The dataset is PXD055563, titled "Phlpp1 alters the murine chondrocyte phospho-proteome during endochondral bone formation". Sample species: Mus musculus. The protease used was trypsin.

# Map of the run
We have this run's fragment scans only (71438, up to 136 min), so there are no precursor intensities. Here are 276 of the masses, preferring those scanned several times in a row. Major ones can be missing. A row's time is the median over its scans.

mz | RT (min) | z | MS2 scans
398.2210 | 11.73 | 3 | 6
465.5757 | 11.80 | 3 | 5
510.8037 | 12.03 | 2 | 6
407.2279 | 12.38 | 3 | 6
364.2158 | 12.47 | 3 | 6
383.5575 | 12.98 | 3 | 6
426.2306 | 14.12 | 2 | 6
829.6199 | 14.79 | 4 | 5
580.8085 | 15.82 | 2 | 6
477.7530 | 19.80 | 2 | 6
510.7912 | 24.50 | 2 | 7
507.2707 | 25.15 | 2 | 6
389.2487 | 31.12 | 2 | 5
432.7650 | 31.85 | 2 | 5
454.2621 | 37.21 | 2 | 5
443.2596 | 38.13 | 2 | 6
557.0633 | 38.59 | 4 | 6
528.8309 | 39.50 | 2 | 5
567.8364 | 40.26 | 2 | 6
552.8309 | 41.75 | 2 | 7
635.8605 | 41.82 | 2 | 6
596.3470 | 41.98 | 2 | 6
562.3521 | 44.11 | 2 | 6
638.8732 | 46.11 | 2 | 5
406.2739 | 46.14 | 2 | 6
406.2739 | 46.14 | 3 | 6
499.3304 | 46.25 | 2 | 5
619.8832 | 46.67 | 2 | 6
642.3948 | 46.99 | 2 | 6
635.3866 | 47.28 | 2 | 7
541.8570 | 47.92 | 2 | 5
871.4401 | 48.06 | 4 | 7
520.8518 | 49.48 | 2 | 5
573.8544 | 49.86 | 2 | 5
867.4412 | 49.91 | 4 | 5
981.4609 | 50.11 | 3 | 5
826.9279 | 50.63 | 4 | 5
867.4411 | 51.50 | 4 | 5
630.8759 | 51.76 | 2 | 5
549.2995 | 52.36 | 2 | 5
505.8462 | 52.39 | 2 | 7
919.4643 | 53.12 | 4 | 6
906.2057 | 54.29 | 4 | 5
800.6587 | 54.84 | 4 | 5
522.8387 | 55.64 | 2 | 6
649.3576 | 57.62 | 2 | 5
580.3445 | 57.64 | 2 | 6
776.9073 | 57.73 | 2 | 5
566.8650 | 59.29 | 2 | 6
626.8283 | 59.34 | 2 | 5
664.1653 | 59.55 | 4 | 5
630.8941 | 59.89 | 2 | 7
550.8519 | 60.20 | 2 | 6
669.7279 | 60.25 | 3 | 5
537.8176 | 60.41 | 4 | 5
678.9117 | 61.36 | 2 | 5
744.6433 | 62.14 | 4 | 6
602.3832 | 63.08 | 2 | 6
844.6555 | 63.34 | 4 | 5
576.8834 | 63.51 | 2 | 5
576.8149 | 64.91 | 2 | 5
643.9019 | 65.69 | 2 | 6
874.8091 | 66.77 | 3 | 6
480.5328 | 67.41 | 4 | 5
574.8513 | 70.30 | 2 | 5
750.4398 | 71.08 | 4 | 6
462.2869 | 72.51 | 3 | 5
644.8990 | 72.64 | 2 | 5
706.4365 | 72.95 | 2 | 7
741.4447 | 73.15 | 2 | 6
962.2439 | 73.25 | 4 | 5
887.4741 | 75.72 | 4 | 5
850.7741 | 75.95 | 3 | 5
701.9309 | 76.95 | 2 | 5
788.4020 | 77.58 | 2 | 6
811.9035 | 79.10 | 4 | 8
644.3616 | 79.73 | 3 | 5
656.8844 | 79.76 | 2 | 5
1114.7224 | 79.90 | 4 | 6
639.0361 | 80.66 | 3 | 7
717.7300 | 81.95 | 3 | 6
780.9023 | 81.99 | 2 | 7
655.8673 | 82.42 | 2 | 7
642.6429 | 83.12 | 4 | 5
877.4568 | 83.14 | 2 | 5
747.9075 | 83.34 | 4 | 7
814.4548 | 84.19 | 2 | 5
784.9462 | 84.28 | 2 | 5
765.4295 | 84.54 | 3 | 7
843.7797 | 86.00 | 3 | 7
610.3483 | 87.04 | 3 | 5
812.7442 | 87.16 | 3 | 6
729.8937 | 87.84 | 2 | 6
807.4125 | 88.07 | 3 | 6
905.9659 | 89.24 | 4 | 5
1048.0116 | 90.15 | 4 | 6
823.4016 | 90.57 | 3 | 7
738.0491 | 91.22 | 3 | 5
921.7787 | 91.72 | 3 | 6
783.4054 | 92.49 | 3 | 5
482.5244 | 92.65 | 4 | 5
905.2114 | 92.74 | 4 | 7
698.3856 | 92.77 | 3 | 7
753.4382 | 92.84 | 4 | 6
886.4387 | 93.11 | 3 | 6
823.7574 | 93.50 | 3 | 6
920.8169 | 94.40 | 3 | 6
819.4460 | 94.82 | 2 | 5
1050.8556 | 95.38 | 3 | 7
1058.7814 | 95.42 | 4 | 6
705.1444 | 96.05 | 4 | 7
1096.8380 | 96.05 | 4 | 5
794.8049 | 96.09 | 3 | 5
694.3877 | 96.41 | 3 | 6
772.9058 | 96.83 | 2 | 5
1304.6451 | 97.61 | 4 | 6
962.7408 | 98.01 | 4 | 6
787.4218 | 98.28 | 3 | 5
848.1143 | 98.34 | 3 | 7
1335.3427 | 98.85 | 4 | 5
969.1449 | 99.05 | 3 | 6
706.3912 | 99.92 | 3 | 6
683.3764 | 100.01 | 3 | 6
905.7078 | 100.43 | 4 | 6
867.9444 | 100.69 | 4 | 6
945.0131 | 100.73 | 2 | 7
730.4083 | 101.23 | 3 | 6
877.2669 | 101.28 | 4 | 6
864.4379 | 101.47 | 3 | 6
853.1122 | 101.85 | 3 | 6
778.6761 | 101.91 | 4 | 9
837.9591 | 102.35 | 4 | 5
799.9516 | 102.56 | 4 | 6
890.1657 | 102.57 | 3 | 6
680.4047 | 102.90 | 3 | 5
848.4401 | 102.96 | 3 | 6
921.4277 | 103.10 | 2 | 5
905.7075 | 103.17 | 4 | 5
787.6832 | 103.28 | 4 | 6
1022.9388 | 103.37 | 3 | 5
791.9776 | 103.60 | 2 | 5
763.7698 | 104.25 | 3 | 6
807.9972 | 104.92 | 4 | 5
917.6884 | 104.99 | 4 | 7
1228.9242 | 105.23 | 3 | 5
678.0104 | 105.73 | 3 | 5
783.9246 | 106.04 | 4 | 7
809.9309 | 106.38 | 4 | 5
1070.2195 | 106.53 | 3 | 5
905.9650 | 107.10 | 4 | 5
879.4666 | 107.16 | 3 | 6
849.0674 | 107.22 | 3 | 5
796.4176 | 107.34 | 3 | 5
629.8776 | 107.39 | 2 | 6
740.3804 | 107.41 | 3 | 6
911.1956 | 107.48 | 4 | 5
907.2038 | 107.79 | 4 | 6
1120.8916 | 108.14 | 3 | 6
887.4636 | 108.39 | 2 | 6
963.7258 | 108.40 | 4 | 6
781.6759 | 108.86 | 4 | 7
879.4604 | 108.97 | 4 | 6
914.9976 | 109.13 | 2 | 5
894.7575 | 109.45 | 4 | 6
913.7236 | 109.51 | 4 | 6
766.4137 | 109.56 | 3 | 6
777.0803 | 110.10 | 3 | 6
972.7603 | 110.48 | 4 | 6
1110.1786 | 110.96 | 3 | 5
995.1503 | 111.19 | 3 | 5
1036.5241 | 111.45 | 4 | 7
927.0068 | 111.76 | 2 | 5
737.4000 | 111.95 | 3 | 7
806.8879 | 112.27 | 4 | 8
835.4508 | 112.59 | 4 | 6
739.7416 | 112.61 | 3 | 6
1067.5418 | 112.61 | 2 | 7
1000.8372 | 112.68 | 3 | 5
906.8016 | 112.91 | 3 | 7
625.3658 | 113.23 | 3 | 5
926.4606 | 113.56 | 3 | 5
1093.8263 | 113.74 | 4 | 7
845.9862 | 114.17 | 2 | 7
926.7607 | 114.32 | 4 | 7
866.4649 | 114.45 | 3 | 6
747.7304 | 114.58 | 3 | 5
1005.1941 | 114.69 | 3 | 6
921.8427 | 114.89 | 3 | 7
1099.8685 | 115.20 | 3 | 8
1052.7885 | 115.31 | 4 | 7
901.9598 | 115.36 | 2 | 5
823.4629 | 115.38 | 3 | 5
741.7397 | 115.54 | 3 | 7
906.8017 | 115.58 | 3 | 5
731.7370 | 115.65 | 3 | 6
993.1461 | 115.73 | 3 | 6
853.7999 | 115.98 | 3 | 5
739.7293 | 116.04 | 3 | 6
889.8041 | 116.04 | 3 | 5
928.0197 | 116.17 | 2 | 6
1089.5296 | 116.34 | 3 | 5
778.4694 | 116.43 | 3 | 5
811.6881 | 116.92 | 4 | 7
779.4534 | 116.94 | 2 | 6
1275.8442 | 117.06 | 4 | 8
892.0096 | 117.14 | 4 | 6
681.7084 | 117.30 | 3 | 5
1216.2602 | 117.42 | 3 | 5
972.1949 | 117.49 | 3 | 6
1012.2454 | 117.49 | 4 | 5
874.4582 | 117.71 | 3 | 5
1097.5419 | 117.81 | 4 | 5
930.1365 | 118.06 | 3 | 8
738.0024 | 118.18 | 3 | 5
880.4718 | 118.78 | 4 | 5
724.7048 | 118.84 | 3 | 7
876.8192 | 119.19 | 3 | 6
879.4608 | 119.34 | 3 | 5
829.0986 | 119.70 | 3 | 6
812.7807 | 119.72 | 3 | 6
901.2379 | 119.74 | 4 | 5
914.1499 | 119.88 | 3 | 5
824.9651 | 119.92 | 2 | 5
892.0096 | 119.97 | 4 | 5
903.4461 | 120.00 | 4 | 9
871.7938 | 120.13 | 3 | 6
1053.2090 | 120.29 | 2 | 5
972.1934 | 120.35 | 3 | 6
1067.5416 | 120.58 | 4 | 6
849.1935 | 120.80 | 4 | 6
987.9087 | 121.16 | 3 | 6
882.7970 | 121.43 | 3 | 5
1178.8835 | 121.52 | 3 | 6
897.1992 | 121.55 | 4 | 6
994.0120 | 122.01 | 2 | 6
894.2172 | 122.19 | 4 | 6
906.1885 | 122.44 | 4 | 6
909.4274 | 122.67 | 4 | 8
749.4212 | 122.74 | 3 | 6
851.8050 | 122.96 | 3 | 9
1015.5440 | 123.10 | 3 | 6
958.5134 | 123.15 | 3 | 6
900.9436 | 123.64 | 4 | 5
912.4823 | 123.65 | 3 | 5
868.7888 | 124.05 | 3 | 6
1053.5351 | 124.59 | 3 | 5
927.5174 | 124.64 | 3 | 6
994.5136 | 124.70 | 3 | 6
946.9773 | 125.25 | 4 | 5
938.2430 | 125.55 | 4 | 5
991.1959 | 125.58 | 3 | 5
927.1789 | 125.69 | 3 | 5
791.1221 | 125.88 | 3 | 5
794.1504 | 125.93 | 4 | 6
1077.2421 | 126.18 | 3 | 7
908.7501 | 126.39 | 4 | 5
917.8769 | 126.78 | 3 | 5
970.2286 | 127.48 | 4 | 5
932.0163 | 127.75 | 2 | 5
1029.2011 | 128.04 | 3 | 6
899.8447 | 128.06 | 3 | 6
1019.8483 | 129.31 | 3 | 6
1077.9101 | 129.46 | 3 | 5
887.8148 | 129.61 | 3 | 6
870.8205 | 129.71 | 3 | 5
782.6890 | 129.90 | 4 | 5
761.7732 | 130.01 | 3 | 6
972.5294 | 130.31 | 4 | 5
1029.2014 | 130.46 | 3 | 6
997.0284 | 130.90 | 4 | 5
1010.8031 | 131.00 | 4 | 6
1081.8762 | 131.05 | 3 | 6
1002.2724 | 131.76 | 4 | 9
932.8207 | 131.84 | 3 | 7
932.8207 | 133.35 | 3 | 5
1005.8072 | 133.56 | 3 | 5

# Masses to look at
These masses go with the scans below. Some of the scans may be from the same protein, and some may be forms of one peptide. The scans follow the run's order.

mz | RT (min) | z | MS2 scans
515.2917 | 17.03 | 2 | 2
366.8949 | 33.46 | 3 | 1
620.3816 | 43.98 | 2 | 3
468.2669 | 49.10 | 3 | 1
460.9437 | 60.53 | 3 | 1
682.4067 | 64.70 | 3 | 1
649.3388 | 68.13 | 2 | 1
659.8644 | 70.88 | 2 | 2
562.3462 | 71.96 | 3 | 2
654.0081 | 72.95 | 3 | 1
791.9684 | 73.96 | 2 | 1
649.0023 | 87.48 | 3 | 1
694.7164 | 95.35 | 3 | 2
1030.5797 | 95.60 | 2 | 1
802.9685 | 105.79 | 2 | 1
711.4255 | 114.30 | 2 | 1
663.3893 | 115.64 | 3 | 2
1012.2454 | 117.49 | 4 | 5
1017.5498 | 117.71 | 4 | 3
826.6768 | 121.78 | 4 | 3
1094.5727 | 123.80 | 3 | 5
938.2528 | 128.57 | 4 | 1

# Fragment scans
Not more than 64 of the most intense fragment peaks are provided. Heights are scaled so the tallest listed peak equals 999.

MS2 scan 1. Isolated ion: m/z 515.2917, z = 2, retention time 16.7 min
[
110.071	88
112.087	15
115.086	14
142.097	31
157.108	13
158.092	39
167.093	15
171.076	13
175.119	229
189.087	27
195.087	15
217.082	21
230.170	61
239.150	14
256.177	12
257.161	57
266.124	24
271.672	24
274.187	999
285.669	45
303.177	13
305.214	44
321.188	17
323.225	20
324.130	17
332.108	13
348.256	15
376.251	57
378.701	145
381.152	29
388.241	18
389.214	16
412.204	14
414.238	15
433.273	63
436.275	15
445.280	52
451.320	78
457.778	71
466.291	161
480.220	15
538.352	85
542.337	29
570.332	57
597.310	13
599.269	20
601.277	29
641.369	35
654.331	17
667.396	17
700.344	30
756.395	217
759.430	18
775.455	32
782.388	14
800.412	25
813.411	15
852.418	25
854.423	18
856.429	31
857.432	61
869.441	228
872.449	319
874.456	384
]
Explained peaks:
175.119 y1
274.187 y2
389.214 y3
597.310 y5
654.331 y6
376.251 b1
433.273 b2
570.332 b3
641.369 b4
321.188 b4^2
756.395 b5
378.701 b5^2
157.108 y1-H2O
158.092 y1-NH3
256.177 y2-H2O
257.161 y2-NH3
348.256 a1
542.337 a3
167.093 GH-CO internal
195.087 GH internal
266.124 GHA internal
324.130 HAD internal
381.152 GHAD internal
110.071 H immonium
112.087 R-NH3 immonium
305.214 cleaved tag
Peptide: [TMTpro]-AGHADVR
ID confidence: confident
Protein: MMS19 nucleotide excision repair protein homolog (Mms19, Q9D071)

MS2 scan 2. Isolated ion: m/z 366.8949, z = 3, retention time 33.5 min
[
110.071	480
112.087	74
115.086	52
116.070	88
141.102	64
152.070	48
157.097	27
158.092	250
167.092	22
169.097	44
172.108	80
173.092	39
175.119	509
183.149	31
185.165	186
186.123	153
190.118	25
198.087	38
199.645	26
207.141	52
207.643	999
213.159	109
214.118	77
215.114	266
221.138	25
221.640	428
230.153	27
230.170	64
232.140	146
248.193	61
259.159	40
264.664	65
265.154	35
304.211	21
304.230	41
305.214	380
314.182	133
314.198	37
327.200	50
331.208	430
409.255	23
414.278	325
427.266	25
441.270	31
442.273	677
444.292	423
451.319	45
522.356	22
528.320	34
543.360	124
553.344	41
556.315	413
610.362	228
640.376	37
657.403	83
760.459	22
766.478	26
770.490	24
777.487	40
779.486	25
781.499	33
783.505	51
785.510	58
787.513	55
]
Explained peaks:
175.119 y1
232.140 y2
331.208 y3
444.292 y4
543.360 y5
657.403 y6
442.273 b1
221.640 b1^2
556.315 b2
158.092 y1-NH3
215.114 y2-NH3
314.182 y3-NH3
427.266 y4-NH3
640.376 y6-NH3
414.278 a1
528.320 a2
157.097 VG internal
185.165 VI-CO internal
186.123 NV-CO internal
213.159 VI internal
214.118 NV internal
327.200 NVI internal
110.071 H immonium
112.087 R-NH3 immonium
305.214 cleaved tag
Peptide: [TMTpro]-HNVIVGR
ID confidence: confident
Protein: Structural maintenance of chromosomes protein 3 (Smc3, Q9CW03)

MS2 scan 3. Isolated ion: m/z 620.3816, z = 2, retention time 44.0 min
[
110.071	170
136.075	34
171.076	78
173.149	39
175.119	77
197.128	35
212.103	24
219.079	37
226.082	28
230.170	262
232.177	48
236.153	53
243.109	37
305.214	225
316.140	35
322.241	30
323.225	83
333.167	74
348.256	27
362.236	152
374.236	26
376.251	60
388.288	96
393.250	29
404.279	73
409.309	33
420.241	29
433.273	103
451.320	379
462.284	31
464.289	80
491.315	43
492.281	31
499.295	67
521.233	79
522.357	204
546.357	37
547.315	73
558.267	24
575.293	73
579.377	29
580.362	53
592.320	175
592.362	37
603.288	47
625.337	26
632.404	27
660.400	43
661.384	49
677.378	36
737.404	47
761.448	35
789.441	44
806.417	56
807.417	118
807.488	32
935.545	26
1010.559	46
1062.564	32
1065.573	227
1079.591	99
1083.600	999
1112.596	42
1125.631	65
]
Explained peaks:
451.320 y1
522.357 y2
579.377 y3
807.488 y5
362.236 b1
433.273 b2
546.357 b3
661.384 b4
789.441 b6
677.378 y4-NH3
761.448 a6
305.214 cleaved tag
Peptide: [TMTpro]-GALDGAK[TMTpro]
ID confidence: confident
Protein: Steroid receptor-associated and regulated protein (Srarp, Q3ULG3)

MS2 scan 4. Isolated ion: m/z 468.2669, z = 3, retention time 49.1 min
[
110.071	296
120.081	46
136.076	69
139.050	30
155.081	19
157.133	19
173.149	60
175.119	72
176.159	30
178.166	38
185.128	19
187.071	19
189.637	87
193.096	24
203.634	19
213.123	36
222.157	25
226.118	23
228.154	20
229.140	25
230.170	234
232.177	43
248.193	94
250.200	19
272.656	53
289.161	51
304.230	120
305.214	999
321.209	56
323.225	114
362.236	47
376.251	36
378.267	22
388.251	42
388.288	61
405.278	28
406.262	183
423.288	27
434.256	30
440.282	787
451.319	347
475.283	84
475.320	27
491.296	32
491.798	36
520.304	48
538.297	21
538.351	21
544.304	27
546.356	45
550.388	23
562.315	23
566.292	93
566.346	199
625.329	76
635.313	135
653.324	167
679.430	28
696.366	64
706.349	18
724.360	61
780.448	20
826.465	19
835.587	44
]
Explained peaks:
451.319 y1
566.346 y2
679.430 y3
406.262 b1
566.292 b2
653.324 b3
724.360 b4
635.313 b3-H2O
706.349 b4-H2O
378.267 a1
538.297 a2
625.329 a3
696.366 a4
305.214 cleaved tag
Peptide: [TMTpro]-TC[Carbamidomethyl]SAIDK[TMTpro]
ID confidence: fairly confident
Protein: Matrilin-3 (Matn3, O35701)

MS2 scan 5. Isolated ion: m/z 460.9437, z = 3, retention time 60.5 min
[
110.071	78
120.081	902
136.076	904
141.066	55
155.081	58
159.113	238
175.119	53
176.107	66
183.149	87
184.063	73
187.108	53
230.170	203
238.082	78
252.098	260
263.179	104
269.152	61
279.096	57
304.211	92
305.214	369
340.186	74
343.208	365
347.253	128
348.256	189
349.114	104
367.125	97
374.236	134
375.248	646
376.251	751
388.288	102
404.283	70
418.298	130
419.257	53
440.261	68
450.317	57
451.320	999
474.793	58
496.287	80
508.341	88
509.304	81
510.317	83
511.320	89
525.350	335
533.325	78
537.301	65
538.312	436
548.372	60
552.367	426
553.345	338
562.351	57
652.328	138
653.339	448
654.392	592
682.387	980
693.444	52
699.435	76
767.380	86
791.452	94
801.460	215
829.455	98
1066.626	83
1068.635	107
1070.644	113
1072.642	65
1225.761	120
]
Explained peaks:
451.320 y1
552.367 y2
699.435 y3
187.108 b2
343.208 b3
440.261 b4
553.345 b5
682.387 b6
829.455 b7
159.113 a2
525.350 a5
654.392 a6
801.460 a7
340.186 PLE internal
496.287 RPLE internal
120.081 F immonium
305.214 cleaved tag
Peptide: SVRPLEFTK[TMTpro]
ID confidence: confident
Protein: Matrilin-3 (Matn3, O35701)

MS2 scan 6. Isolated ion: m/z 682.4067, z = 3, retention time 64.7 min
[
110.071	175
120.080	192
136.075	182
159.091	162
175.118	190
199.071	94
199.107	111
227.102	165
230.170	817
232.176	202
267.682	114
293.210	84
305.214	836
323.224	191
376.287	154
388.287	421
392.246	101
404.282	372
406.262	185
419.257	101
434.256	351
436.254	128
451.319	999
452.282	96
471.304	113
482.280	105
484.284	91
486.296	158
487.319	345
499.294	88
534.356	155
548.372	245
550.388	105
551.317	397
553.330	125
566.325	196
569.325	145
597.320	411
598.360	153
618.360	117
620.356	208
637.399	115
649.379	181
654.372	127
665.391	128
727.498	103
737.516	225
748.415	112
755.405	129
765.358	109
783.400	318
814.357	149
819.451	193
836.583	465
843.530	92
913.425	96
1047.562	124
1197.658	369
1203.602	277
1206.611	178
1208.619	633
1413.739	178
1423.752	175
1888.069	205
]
Explained peaks:
451.319 y1
392.246 b1
620.356 b3
748.415 b4
819.451 b5
1047.562 b7
487.319 b2-H2O
305.214 cleaved tag
Peptide: [TMTpro]-SLDQAIN[Deamidated]DK[TMTpro]K[TMTpro]
ID confidence: leaning
Protein: Structural maintenance of chromosomes protein 3 (Smc3, Q9CW03), if the peptide is right

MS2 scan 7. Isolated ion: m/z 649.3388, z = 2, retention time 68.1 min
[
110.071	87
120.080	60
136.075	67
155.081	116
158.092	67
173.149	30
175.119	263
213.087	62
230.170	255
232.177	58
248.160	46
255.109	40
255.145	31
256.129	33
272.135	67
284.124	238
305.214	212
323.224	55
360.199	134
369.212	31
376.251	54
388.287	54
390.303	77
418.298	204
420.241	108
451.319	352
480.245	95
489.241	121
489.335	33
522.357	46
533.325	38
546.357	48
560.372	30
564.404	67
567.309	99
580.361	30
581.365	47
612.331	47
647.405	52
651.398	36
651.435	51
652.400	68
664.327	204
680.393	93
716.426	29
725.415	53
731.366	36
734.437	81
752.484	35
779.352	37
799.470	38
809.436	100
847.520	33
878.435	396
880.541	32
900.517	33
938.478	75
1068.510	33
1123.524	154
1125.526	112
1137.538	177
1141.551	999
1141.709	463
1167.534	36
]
Explained peaks:
175.119 y1
360.199 y3
489.241 y4
731.366 y6
878.435 y7
420.241 b1
567.309 b2
680.393 b3
809.436 b4
938.478 b5
158.092 y1-NH3
272.135 y2-NH3
652.400 a3
120.080 F immonium
305.214 cleaved tag
Peptide: [TMTpro]-DFLEEANR
ID confidence: confident
Protein: Ribosomal RNA-processing protein 8 (Rrp8, Q9DB85)

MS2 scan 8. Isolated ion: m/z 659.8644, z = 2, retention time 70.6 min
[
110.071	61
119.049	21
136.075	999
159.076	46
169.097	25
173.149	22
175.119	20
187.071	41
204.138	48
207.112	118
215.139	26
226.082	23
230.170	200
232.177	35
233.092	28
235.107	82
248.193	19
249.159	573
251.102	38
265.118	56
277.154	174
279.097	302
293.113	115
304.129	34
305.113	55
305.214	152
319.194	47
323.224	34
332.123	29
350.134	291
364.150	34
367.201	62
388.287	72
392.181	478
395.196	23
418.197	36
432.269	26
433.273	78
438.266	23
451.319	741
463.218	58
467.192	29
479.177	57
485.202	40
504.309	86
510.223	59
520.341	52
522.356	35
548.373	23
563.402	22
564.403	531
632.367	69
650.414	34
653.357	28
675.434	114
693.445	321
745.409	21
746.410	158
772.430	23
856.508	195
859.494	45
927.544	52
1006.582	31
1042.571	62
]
Explained peaks:
451.319 y1
564.403 y2
693.445 y3
856.508 y4
927.544 y5
1042.571 y6
277.154 b2
392.181 b3
463.218 b4
675.434 y3-H2O
249.159 a2
159.076 DA-CO internal
187.071 DA internal
207.112 AY-CO internal
235.107 AY internal
251.102 YD-CO internal
265.118 YE-CO internal
279.097 YD internal
293.113 YE internal
350.134 YDA internal
364.150 AYE internal
479.177 DAYE internal
136.075 Y immonium
305.214 cleaved tag
Peptide: LYDAYELK[TMTpro]
ID confidence: confident
Protein: Annexin A5 (Anxa5, P48036)

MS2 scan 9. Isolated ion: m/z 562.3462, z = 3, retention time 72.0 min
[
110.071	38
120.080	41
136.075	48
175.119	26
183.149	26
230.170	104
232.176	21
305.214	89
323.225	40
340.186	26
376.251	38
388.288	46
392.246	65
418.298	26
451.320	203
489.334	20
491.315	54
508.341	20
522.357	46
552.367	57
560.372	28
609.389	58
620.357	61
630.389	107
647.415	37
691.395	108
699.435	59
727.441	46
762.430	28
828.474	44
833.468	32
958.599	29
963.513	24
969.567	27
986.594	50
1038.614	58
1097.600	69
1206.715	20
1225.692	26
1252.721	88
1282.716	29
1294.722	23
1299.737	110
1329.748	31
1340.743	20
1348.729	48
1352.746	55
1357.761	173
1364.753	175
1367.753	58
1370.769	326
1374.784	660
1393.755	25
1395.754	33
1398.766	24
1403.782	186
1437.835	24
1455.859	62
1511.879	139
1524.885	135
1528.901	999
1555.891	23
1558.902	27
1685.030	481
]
Against scan 5, this peptide measures about 304.21 Da heavier. Shared peaks include scan 5's y1, y2 and y3. Moved by the same mass: scan 5's b2 to 491.315, b3 to 647.415, b6 to 986.594.
Explained peaks:
451.320 y1
552.367 y2
699.435 y3
828.474 y4
1038.614 y6
392.246 b1
491.315 b2
647.415 b3
986.594 b6
630.389 b3-NH3
727.441 b4-NH3
969.567 b6-NH3
958.599 a6
1685.030 parent
120.080 F immonium
305.214 cleaved tag
Peptide: [TMTpro]-SVRPLEFTK[TMTpro]
ID confidence: fairly confident
Protein: Matrilin-3 (Matn3, O35701)

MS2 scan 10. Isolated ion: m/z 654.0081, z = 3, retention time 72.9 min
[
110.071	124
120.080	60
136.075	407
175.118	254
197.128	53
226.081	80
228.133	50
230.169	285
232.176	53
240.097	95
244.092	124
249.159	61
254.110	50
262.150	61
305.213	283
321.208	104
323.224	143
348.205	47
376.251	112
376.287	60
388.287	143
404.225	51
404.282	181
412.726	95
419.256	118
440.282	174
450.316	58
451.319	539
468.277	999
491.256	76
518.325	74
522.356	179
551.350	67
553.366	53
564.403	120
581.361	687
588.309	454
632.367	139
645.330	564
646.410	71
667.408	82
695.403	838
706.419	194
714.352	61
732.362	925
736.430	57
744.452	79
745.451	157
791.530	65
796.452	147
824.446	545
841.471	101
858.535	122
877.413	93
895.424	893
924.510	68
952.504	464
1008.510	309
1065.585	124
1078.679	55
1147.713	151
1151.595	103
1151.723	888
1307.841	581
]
Explained peaks:
175.118 y1
404.225 y4
491.256 y5
588.309 y6
645.330 y7
732.362 y8
895.424 y9
1008.510 y10
468.277 b1
581.361 b2
695.403 b3
824.446 b4
952.504 b5
1065.585 b6
714.352 y8-H2O
877.413 y9-H2O
440.282 a1
553.366 a2
667.408 a3
796.452 a4
924.510 a5
226.081 NE-H2O internal
228.133 LN internal
244.092 NE internal
136.075 Y immonium
305.213 cleaved tag
Peptide: [TMTpro]-YLNEQLYSGPSSAAR
ID confidence: confident
Protein: Ribosomal RNA-processing protein 8 (Rrp8, Q9DB85)

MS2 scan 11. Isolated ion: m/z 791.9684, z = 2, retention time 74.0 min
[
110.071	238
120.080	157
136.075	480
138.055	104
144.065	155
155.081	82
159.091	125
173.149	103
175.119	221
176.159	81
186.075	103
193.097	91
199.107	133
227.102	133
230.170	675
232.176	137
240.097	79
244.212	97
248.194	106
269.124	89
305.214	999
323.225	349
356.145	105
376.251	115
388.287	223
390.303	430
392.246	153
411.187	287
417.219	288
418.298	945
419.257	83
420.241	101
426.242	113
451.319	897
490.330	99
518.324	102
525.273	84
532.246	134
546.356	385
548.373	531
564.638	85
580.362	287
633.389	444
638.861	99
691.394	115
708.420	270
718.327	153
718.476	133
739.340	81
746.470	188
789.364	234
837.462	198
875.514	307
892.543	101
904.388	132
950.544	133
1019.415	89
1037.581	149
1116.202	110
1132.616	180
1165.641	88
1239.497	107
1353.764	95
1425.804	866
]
Explained peaks:
451.319 y1
580.362 y2
708.420 y3
837.462 y4
950.544 y5
1037.581 y6
1165.641 y7
418.298 b1
546.356 b2
633.389 b3
746.470 b4
875.514 b5
1132.616 b7
691.394 y3-NH3
390.303 a1
718.476 a4
305.214 cleaved tag
Peptide: [TMTpro]-LQSLEQEK[TMTpro]
ID confidence: confident
Protein: Neurabin-2 (Ppp1r9b, Q6R891)

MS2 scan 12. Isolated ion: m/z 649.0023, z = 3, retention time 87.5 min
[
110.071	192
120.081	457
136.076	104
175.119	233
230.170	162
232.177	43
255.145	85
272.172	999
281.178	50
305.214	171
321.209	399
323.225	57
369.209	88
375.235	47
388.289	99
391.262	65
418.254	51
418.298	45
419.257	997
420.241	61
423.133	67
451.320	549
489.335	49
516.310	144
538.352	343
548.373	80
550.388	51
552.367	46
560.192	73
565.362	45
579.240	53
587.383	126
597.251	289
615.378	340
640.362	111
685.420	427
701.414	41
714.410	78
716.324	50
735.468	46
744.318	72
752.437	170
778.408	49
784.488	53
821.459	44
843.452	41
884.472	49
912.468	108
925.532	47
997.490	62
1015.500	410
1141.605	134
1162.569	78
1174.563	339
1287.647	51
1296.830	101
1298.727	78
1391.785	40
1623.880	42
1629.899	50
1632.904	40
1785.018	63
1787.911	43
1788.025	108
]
Explained peaks:
175.119 y1
272.172 y2
419.257 b1
516.310 b2
615.378 b3
752.437 b4
912.468 b5
1174.563 b7
1287.647 b8
255.145 y2-NH3
391.262 a1
587.383 a3
884.472 a5
423.133 C[Carbamidomethyl]FD internal
560.192 HC[Carbamidomethyl]FD internal
110.071 H immonium
120.081 F immonium
305.214 cleaved tag
Peptide: [TMTpro]-NPVHC[Carbamidomethyl]FDLASLDPR
ID confidence: confident
Protein: Ribosomal RNA-processing protein 8 (Rrp8, Q9DB85)
Likely interfering peptide: [TMTpro]-NPPTEGDFVFSK[TMTpro]/3 at m/z 649.36, with y1 451.320, y2 538.352, y3 685.420, b4 714.410, y4 784.488, b5 843.452, b7 1015.500, b8 1162.569

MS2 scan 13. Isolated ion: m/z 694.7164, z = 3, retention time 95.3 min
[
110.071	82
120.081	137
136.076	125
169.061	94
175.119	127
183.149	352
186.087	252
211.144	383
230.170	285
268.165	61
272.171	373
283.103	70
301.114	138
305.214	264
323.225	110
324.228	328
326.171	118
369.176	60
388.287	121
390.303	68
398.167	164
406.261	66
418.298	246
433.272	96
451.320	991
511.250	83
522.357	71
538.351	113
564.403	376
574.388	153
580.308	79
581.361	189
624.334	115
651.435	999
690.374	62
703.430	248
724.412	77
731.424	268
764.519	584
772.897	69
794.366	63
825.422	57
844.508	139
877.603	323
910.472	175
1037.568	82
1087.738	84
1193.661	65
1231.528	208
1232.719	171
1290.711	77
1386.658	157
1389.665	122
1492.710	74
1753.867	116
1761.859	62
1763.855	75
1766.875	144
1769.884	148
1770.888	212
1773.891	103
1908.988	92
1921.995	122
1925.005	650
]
Explained peaks: nothing assigned
Peptide: unidentified

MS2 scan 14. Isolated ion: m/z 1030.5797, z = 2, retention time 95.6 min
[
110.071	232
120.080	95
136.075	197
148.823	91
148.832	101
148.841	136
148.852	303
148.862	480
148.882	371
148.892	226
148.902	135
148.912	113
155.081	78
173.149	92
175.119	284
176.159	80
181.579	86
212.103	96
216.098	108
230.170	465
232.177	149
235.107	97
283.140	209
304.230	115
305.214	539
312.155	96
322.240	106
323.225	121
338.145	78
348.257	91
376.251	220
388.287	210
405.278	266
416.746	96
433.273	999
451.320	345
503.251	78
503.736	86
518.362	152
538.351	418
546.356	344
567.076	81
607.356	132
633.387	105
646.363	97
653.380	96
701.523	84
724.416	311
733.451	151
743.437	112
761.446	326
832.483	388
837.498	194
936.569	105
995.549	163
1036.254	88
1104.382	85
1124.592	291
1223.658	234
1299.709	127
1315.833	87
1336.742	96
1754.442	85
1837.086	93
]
Explained peaks:
451.320 y1
538.351 y2
653.380 y3
724.416 y4
837.498 y5
936.569 y6
1299.709 y9
433.273 b1
546.356 b2
633.387 b3
761.446 b4
832.483 b5
995.549 b6
1124.592 b7
1223.658 b8
1336.742 b9
743.437 b4-H2O
405.278 a1
518.362 a2
733.451 a4
216.098 SQ internal
235.107 AY internal
136.075 Y immonium
305.214 cleaved tag
Peptide: [TMTpro]-QISQAYEVLADSK[TMTpro]
ID confidence: confident
Protein: DnaJ homolog subfamily A member 1 (Dnaja1, P63037)

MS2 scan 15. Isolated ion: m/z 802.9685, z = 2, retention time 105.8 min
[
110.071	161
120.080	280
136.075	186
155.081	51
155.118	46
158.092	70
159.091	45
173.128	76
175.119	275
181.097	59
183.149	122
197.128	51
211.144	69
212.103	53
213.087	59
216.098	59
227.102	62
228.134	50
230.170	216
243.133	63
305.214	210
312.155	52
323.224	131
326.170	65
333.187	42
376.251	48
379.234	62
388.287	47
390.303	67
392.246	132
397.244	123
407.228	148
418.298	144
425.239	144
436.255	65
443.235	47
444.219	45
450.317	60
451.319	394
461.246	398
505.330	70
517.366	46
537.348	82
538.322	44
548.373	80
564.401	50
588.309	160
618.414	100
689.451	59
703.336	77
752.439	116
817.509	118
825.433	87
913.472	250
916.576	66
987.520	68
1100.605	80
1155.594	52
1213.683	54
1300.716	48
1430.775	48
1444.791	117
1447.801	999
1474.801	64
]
Explained peaks:
175.119 y1
333.187 y3
461.246 y4
987.520 y9
1100.605 y10
1213.683 y11
392.246 b1
505.330 b2
618.414 b3
689.451 b4
817.509 b5
916.576 b6
158.092 y1-NH3
443.235 y4-H2O
444.219 y4-NH3
305.214 cleaved tag
Peptide: [TMTpro]-SILAQVLDQSAR
ID confidence: confident
Protein: Programmed cell death protein 5 (Pdcd5, P56812)

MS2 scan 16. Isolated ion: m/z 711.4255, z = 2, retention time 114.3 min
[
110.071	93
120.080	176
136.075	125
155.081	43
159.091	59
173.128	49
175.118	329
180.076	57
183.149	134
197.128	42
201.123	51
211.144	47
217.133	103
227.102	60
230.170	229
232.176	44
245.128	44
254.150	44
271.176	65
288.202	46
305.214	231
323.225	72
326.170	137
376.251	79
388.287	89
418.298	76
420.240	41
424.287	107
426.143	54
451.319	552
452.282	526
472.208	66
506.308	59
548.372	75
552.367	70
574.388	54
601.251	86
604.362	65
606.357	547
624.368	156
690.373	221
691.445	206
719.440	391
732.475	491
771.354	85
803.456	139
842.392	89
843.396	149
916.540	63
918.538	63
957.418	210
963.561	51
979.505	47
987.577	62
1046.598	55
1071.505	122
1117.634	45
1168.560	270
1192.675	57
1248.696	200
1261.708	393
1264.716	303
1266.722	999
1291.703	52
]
Explained peaks:
175.118 y1
288.202 y2
506.308 y4
732.475 y6
918.538 y8
1046.598 y9
376.251 b1
690.373 b4
803.456 b5
916.540 b6
987.577 b7
271.176 y2-NH3
120.080 F immonium
305.214 cleaved tag
Peptide: [TMTpro]-AQADLLAFLR
ID confidence: confident
Protein: Chondroitin sulfate N-acetylgalactosaminyltransferase 1 (Csgalnact1, Q8BJQ9)

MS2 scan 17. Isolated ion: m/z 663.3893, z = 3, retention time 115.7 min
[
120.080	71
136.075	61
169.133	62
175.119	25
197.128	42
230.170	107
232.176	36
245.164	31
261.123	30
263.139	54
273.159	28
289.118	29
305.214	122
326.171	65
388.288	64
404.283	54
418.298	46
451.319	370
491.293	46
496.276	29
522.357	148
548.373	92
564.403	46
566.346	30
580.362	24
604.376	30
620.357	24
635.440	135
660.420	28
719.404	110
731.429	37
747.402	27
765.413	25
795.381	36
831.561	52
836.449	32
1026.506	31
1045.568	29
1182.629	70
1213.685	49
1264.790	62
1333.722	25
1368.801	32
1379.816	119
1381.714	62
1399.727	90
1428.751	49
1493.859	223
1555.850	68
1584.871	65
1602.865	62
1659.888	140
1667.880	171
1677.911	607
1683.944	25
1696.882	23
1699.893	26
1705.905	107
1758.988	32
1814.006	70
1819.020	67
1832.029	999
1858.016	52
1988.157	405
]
Explained peaks:
451.319 y1
580.362 y2
1368.801 y9
1584.871 y11
404.283 b1
620.357 b3
1182.629 b8
1988.157 parent
305.214 cleaved tag
Peptide: [TMTpro]-VSEQGLIEILEK[TMTpro], carrying a sodium ion in place of a proton (+21.982 Da) at an undetermined site
ID confidence: doubtful
Protein: Programmed cell death protein 5 (Pdcd5, P56812), if the peptide is right

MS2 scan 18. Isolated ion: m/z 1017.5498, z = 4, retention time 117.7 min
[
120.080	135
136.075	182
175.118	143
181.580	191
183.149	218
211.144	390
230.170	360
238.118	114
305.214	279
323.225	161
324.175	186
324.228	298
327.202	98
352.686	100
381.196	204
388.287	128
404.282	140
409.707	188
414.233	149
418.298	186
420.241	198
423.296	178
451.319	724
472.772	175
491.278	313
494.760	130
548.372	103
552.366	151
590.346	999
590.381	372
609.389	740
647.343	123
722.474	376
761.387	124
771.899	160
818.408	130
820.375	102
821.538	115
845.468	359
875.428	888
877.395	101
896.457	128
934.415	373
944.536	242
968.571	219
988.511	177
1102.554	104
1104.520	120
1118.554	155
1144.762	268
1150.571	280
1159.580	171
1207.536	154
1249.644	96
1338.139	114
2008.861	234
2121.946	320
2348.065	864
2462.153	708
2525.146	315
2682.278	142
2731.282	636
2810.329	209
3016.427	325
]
Explained peaks:
451.319 y1
552.366 y2
609.389 y3
722.474 y4
821.538 y5
1144.762 y8
420.241 b1
491.278 b2
590.346 b3
845.468 b6
944.536 b7
2682.278 b22
2810.329 b23
324.228 IPL internal
423.296 PLLV internal
120.080 F immonium
136.075 Y immonium
305.214 cleaved tag
Peptide: [TMTpro]-DAVPTGVLVTNGDYDREQFADNQIPLLVIGTK[TMTpro]
ID confidence: fairly confident
Protein: Rab-like protein 3 (Rabl3, Q9D4V7)

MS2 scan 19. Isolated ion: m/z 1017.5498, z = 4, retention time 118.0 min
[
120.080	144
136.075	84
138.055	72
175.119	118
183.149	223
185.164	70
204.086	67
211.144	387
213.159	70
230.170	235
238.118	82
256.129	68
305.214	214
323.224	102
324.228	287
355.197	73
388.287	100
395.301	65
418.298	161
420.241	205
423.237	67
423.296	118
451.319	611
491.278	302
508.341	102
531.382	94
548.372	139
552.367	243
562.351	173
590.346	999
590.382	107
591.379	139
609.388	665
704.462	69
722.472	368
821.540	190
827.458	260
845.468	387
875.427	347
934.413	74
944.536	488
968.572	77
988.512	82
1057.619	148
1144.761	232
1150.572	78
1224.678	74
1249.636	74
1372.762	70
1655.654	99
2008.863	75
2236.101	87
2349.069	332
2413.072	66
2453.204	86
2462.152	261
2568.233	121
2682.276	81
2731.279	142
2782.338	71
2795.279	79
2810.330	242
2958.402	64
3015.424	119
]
The same precursor as scan 18 and at about the same time. The peaks in common include scan 18's b22, b23, y1, y2, y3, y4, y5 and y8.
Explained peaks:
451.319 y1
552.367 y2
609.388 y3
722.472 y4
821.540 y5
1144.761 y8
420.241 b1
491.278 b2
590.346 b3
845.468 b6
944.536 b7
1057.619 b8
2453.204 b20
2568.233 b21
2682.276 b22
2810.330 b23
591.379 y3-H2O
704.462 y4-H2O
827.458 b6-H2O
562.351 a3
183.149 IP-CO internal
185.164 VL-CO internal
211.144 IP internal
213.159 VL internal
238.118 PTG-H2O internal
256.129 PTG internal
324.228 IPL internal
355.197 VPTG internal
423.296 PLLV internal
120.080 F immonium
136.075 Y immonium
305.214 cleaved tag
Peptide: [TMTpro]-DAVPTGVLVTNGDYDREQFADNQIPLLVIGTK[TMTpro]
ID confidence: confident
Protein: Rab-like protein 3 (Rabl3, Q9D4V7)

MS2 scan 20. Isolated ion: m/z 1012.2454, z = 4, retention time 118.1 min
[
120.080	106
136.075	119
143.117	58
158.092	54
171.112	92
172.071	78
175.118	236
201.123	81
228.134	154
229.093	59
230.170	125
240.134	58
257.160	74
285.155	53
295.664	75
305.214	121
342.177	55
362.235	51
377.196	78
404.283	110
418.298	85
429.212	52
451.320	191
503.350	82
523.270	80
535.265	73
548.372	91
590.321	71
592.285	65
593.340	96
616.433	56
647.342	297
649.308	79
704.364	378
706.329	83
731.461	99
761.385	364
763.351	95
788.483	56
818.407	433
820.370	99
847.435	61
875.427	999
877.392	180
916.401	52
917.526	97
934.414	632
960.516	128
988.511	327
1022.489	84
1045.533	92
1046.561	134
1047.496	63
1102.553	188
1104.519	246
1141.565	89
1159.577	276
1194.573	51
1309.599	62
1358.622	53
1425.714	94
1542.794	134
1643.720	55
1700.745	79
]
Explained peaks:
175.118 y1
590.321 y4
295.664 y4^2
647.342 y5
704.364 y6
761.385 y7
818.407 y8
1358.622 y12
875.427 y31^4
362.235 b1
158.092 y1-NH3
172.071 GGG internal
229.093 GGGG internal
120.080 F immonium
305.214 cleaved tag
Peptide: [TMTpro]-GGEQAIK[TMTpro]EGGAGGGFGSPM[Oxidation]DIFDMFFGGGGRMQR
ID confidence: doubtful
Next best: [TMTpro]-GGEQAIK[TMTpro]EGGAGGGFGSPMDIFDM[Oxidation]FFGGGGRMQR (doubtful)
The peaks do not settle the modification site.
Protein: DnaJ homolog subfamily A member 1 (Dnaja1, P63037), if the peptide is right
Likely interfering peptide: [TMTpro]-VVLDGEEVQIDILDTAGQEDYAAIR/3 at m/z 1012.86, with b2 503.350, y5 593.340, b3 616.433, b4 731.461, b5 788.483, b6 917.526, y9 1022.489, y11 1194.573, y12 1309.599

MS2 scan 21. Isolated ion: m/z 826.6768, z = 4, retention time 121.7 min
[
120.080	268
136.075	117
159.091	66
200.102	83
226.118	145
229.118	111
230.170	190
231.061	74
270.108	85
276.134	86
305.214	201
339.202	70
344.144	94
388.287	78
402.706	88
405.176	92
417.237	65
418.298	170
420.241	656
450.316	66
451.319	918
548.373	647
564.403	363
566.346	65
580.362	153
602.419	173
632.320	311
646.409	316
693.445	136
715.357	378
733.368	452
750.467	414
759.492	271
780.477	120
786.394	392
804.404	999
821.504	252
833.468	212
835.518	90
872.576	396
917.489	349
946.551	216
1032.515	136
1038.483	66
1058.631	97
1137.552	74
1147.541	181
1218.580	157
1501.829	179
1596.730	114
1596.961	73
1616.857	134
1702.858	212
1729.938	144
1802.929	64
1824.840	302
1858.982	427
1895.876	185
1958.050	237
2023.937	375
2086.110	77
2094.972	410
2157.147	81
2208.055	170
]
Explained peaks:
451.319 y1
564.403 y2
693.445 y3
750.467 y4
821.504 y5
1616.857 y12
1729.938 y13
1858.982 y14
1958.050 y15
2086.110 y16
2157.147 y17
420.241 b1
632.320 b3
733.368 b4
804.404 b5
917.489 b6
1032.515 b7
1147.541 b8
1218.580 b9
1824.840 b14
1895.876 b15
2023.937 b16
2094.972 b17
2208.055 b18
715.357 b4-H2O
786.394 b5-H2O
200.102 AQ internal
229.118 ID internal
231.061 DD internal
276.134 FQ internal
344.144 IDD internal
120.080 F immonium
305.214 cleaved tag
Peptide: [TMTpro]-DPDTAIDDAQVELDAQALFQAGELK[TMTpro], carrying a sodium ion in place of a proton (+21.982 Da) at an undetermined site
ID confidence: fairly confident
Protein: Annexin A5 (Anxa5, P48036)

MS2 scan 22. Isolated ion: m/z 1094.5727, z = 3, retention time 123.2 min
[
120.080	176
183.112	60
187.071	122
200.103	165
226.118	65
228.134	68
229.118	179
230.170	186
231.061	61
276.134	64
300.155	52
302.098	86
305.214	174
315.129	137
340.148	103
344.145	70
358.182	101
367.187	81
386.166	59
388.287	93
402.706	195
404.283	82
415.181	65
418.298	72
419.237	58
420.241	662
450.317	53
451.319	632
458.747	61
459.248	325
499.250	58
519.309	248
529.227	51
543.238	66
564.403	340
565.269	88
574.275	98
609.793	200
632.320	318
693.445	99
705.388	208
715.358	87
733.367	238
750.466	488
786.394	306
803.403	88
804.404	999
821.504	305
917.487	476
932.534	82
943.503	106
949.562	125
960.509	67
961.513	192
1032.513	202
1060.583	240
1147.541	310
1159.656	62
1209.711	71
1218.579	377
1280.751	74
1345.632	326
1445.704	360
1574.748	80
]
Relative to scan 21, this peptide measures about 21.98 Da lighter. Recurring here: that scan's b7, b8, b9, y1, y2, y3, y4 and y5.
Explained peaks:
451.319 y1
564.403 y2
693.445 y3
750.466 y4
821.504 y5
949.562 y6
1209.711 y8
1280.751 y9
420.241 b1
632.320 b3
733.367 b4
804.404 b5
917.487 b6
1032.513 b7
1147.541 b8
1218.579 b9
1445.704 b11
1574.748 b12
932.534 y6-NH3
715.358 b4-H2O
786.394 b5-H2O
187.071 DA internal
200.103 AQ internal
228.134 QV internal
229.118 ID internal
231.061 DD internal
276.134 FQ internal
300.155 AID internal
302.098 DDA internal
315.129 DAQ internal
344.145 IDD internal
386.166 DAQA internal
415.181 AIDD internal
120.080 F immonium
305.214 cleaved tag
Peptide: [TMTpro]-DPDTAIDDAQVELDAQALFQAGELK[TMTpro]
ID confidence: confident
Protein: Annexin A5 (Anxa5, P48036)

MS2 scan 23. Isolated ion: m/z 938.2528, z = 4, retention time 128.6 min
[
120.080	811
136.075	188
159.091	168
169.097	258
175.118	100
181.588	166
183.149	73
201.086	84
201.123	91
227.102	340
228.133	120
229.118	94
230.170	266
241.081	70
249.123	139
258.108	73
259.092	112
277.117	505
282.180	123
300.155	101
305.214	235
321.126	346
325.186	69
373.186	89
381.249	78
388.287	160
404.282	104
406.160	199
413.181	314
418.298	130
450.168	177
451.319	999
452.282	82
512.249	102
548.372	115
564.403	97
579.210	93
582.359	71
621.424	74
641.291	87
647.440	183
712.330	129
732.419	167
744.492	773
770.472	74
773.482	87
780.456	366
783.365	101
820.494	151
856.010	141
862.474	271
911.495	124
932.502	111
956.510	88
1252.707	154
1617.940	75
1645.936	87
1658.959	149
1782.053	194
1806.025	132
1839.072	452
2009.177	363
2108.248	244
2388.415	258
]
Explained peaks:
451.319 y1
647.440 y3
744.492 y4
820.494 y13^2
856.010 y14^2
1782.053 y15
1839.072 y16
2009.177 y18
2108.248 y19
321.126 b2
450.168 b3
579.210 b4
169.097 AP internal
201.086 EA internal
201.123 VE-CO internal
227.102 EP internal
228.133 QV internal
229.118 VE internal
241.081 EE-H2O internal
249.123 FE-CO internal
259.092 EE internal
277.117 FE internal
282.180 PAI internal
300.155 VEA internal
381.249 PAIV internal
406.160 FEE internal
413.181 PEW internal
512.249 PEWV internal
641.291 PEWVE internal
712.330 PEWVEA internal
120.080 F immonium
159.091 W immonium
305.214 cleaved tag
Peptide: [Acetyl]-MFEEPEWVEAAPAIVGLGAATAQVRPATAPPVK[TMTpro]
ID confidence: fairly confident
Protein: Ribosomal RNA-processing protein 8 (Rrp8, Q9DB85)

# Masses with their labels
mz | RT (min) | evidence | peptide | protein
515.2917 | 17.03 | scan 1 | [TMTpro]-AGHADVR | Mms19
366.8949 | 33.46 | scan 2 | [TMTpro]-HNVIVGR | Smc3
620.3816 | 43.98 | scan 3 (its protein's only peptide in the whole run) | [TMTpro]-GALDGAK[TMTpro] | Srarp (rests on one peptide)
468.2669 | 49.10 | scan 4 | [TMTpro]-TC[Carbamidomethyl]SAIDK[TMTpro] | Matn3
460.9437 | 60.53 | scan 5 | SVRPLEFTK[TMTpro] | Matn3
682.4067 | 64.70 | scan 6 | [TMTpro]-SLDQAIN[Deamidated]DK[TMTpro]K[TMTpro] (uncertain) | Smc3, if the peptide is right
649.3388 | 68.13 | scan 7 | [TMTpro]-DFLEEANR | Rrp8
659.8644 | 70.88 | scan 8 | LYDAYELK[TMTpro] | Anxa5
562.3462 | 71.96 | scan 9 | [TMTpro]-SVRPLEFTK[TMTpro] | Matn3
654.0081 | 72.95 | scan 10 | [TMTpro]-YLNEQLYSGPSSAAR | Rrp8
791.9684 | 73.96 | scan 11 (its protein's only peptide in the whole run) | [TMTpro]-LQSLEQEK[TMTpro] | Ppp1r9b (rests on one peptide)
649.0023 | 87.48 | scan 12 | [TMTpro]-NPVHC[Carbamidomethyl]FDLASLDPR | Rrp8
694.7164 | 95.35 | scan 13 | not assigned | -
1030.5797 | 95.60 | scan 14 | [TMTpro]-QISQAYEVLADSK[TMTpro] | Dnaja1
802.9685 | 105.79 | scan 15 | [TMTpro]-SILAQVLDQSAR | Pdcd5
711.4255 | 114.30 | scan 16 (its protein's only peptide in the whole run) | [TMTpro]-AQADLLAFLR | Csgalnact1 (rests on one peptide)
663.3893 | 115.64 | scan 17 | [TMTpro]-VSEQGLIEILEK[TMTpro] plus a sodium ion in place of a proton (+21.982 Da), site not determined (only a guess) | Pdcd5, if the peptide is right
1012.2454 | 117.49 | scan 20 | [TMTpro]-GGEQAIK[TMTpro]EGGAGGGFGSPM[Oxidation]DIFDMFFGGGGRMQR (only a guess) | Dnaja1, if the peptide is right
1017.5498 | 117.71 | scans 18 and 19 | [TMTpro]-DAVPTGVLVTNGDYDREQFADNQIPLLVIGTK[TMTpro] | Rabl3
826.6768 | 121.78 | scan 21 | [TMTpro]-DPDTAIDDAQVELDAQALFQAGELK[TMTpro] + a sodium ion in place of a proton (+21.982 Da) (site open) | Anxa5
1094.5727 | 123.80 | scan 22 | [TMTpro]-DPDTAIDDAQVELDAQALFQAGELK[TMTpro] | Anxa5
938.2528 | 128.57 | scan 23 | [Acetyl]-MFEEPEWVEAAPAIVGLGAATAQVRPATAPPVK[TMTpro] | Rrp8

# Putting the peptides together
- Scans 4, 5 and 9: 2 peptides of Matrilin-3 (Matn3, O35701). These scans cover residues 88-96 and 298-304 of its 481 residues.
- Scans 7, 10, 12 and 23: 4 peptides of Ribosomal RNA-processing protein 8 (Rrp8, Q9DB85). These scans cover residues 1-33, 254-268, 329-342 and 374-381 of its 457 residues.
- Scans 8, 21 and 22: 2 peptides of Annexin A5 (Anxa5, P48036). These scans cover residues 88-95 and 160-184 of its 319 residues.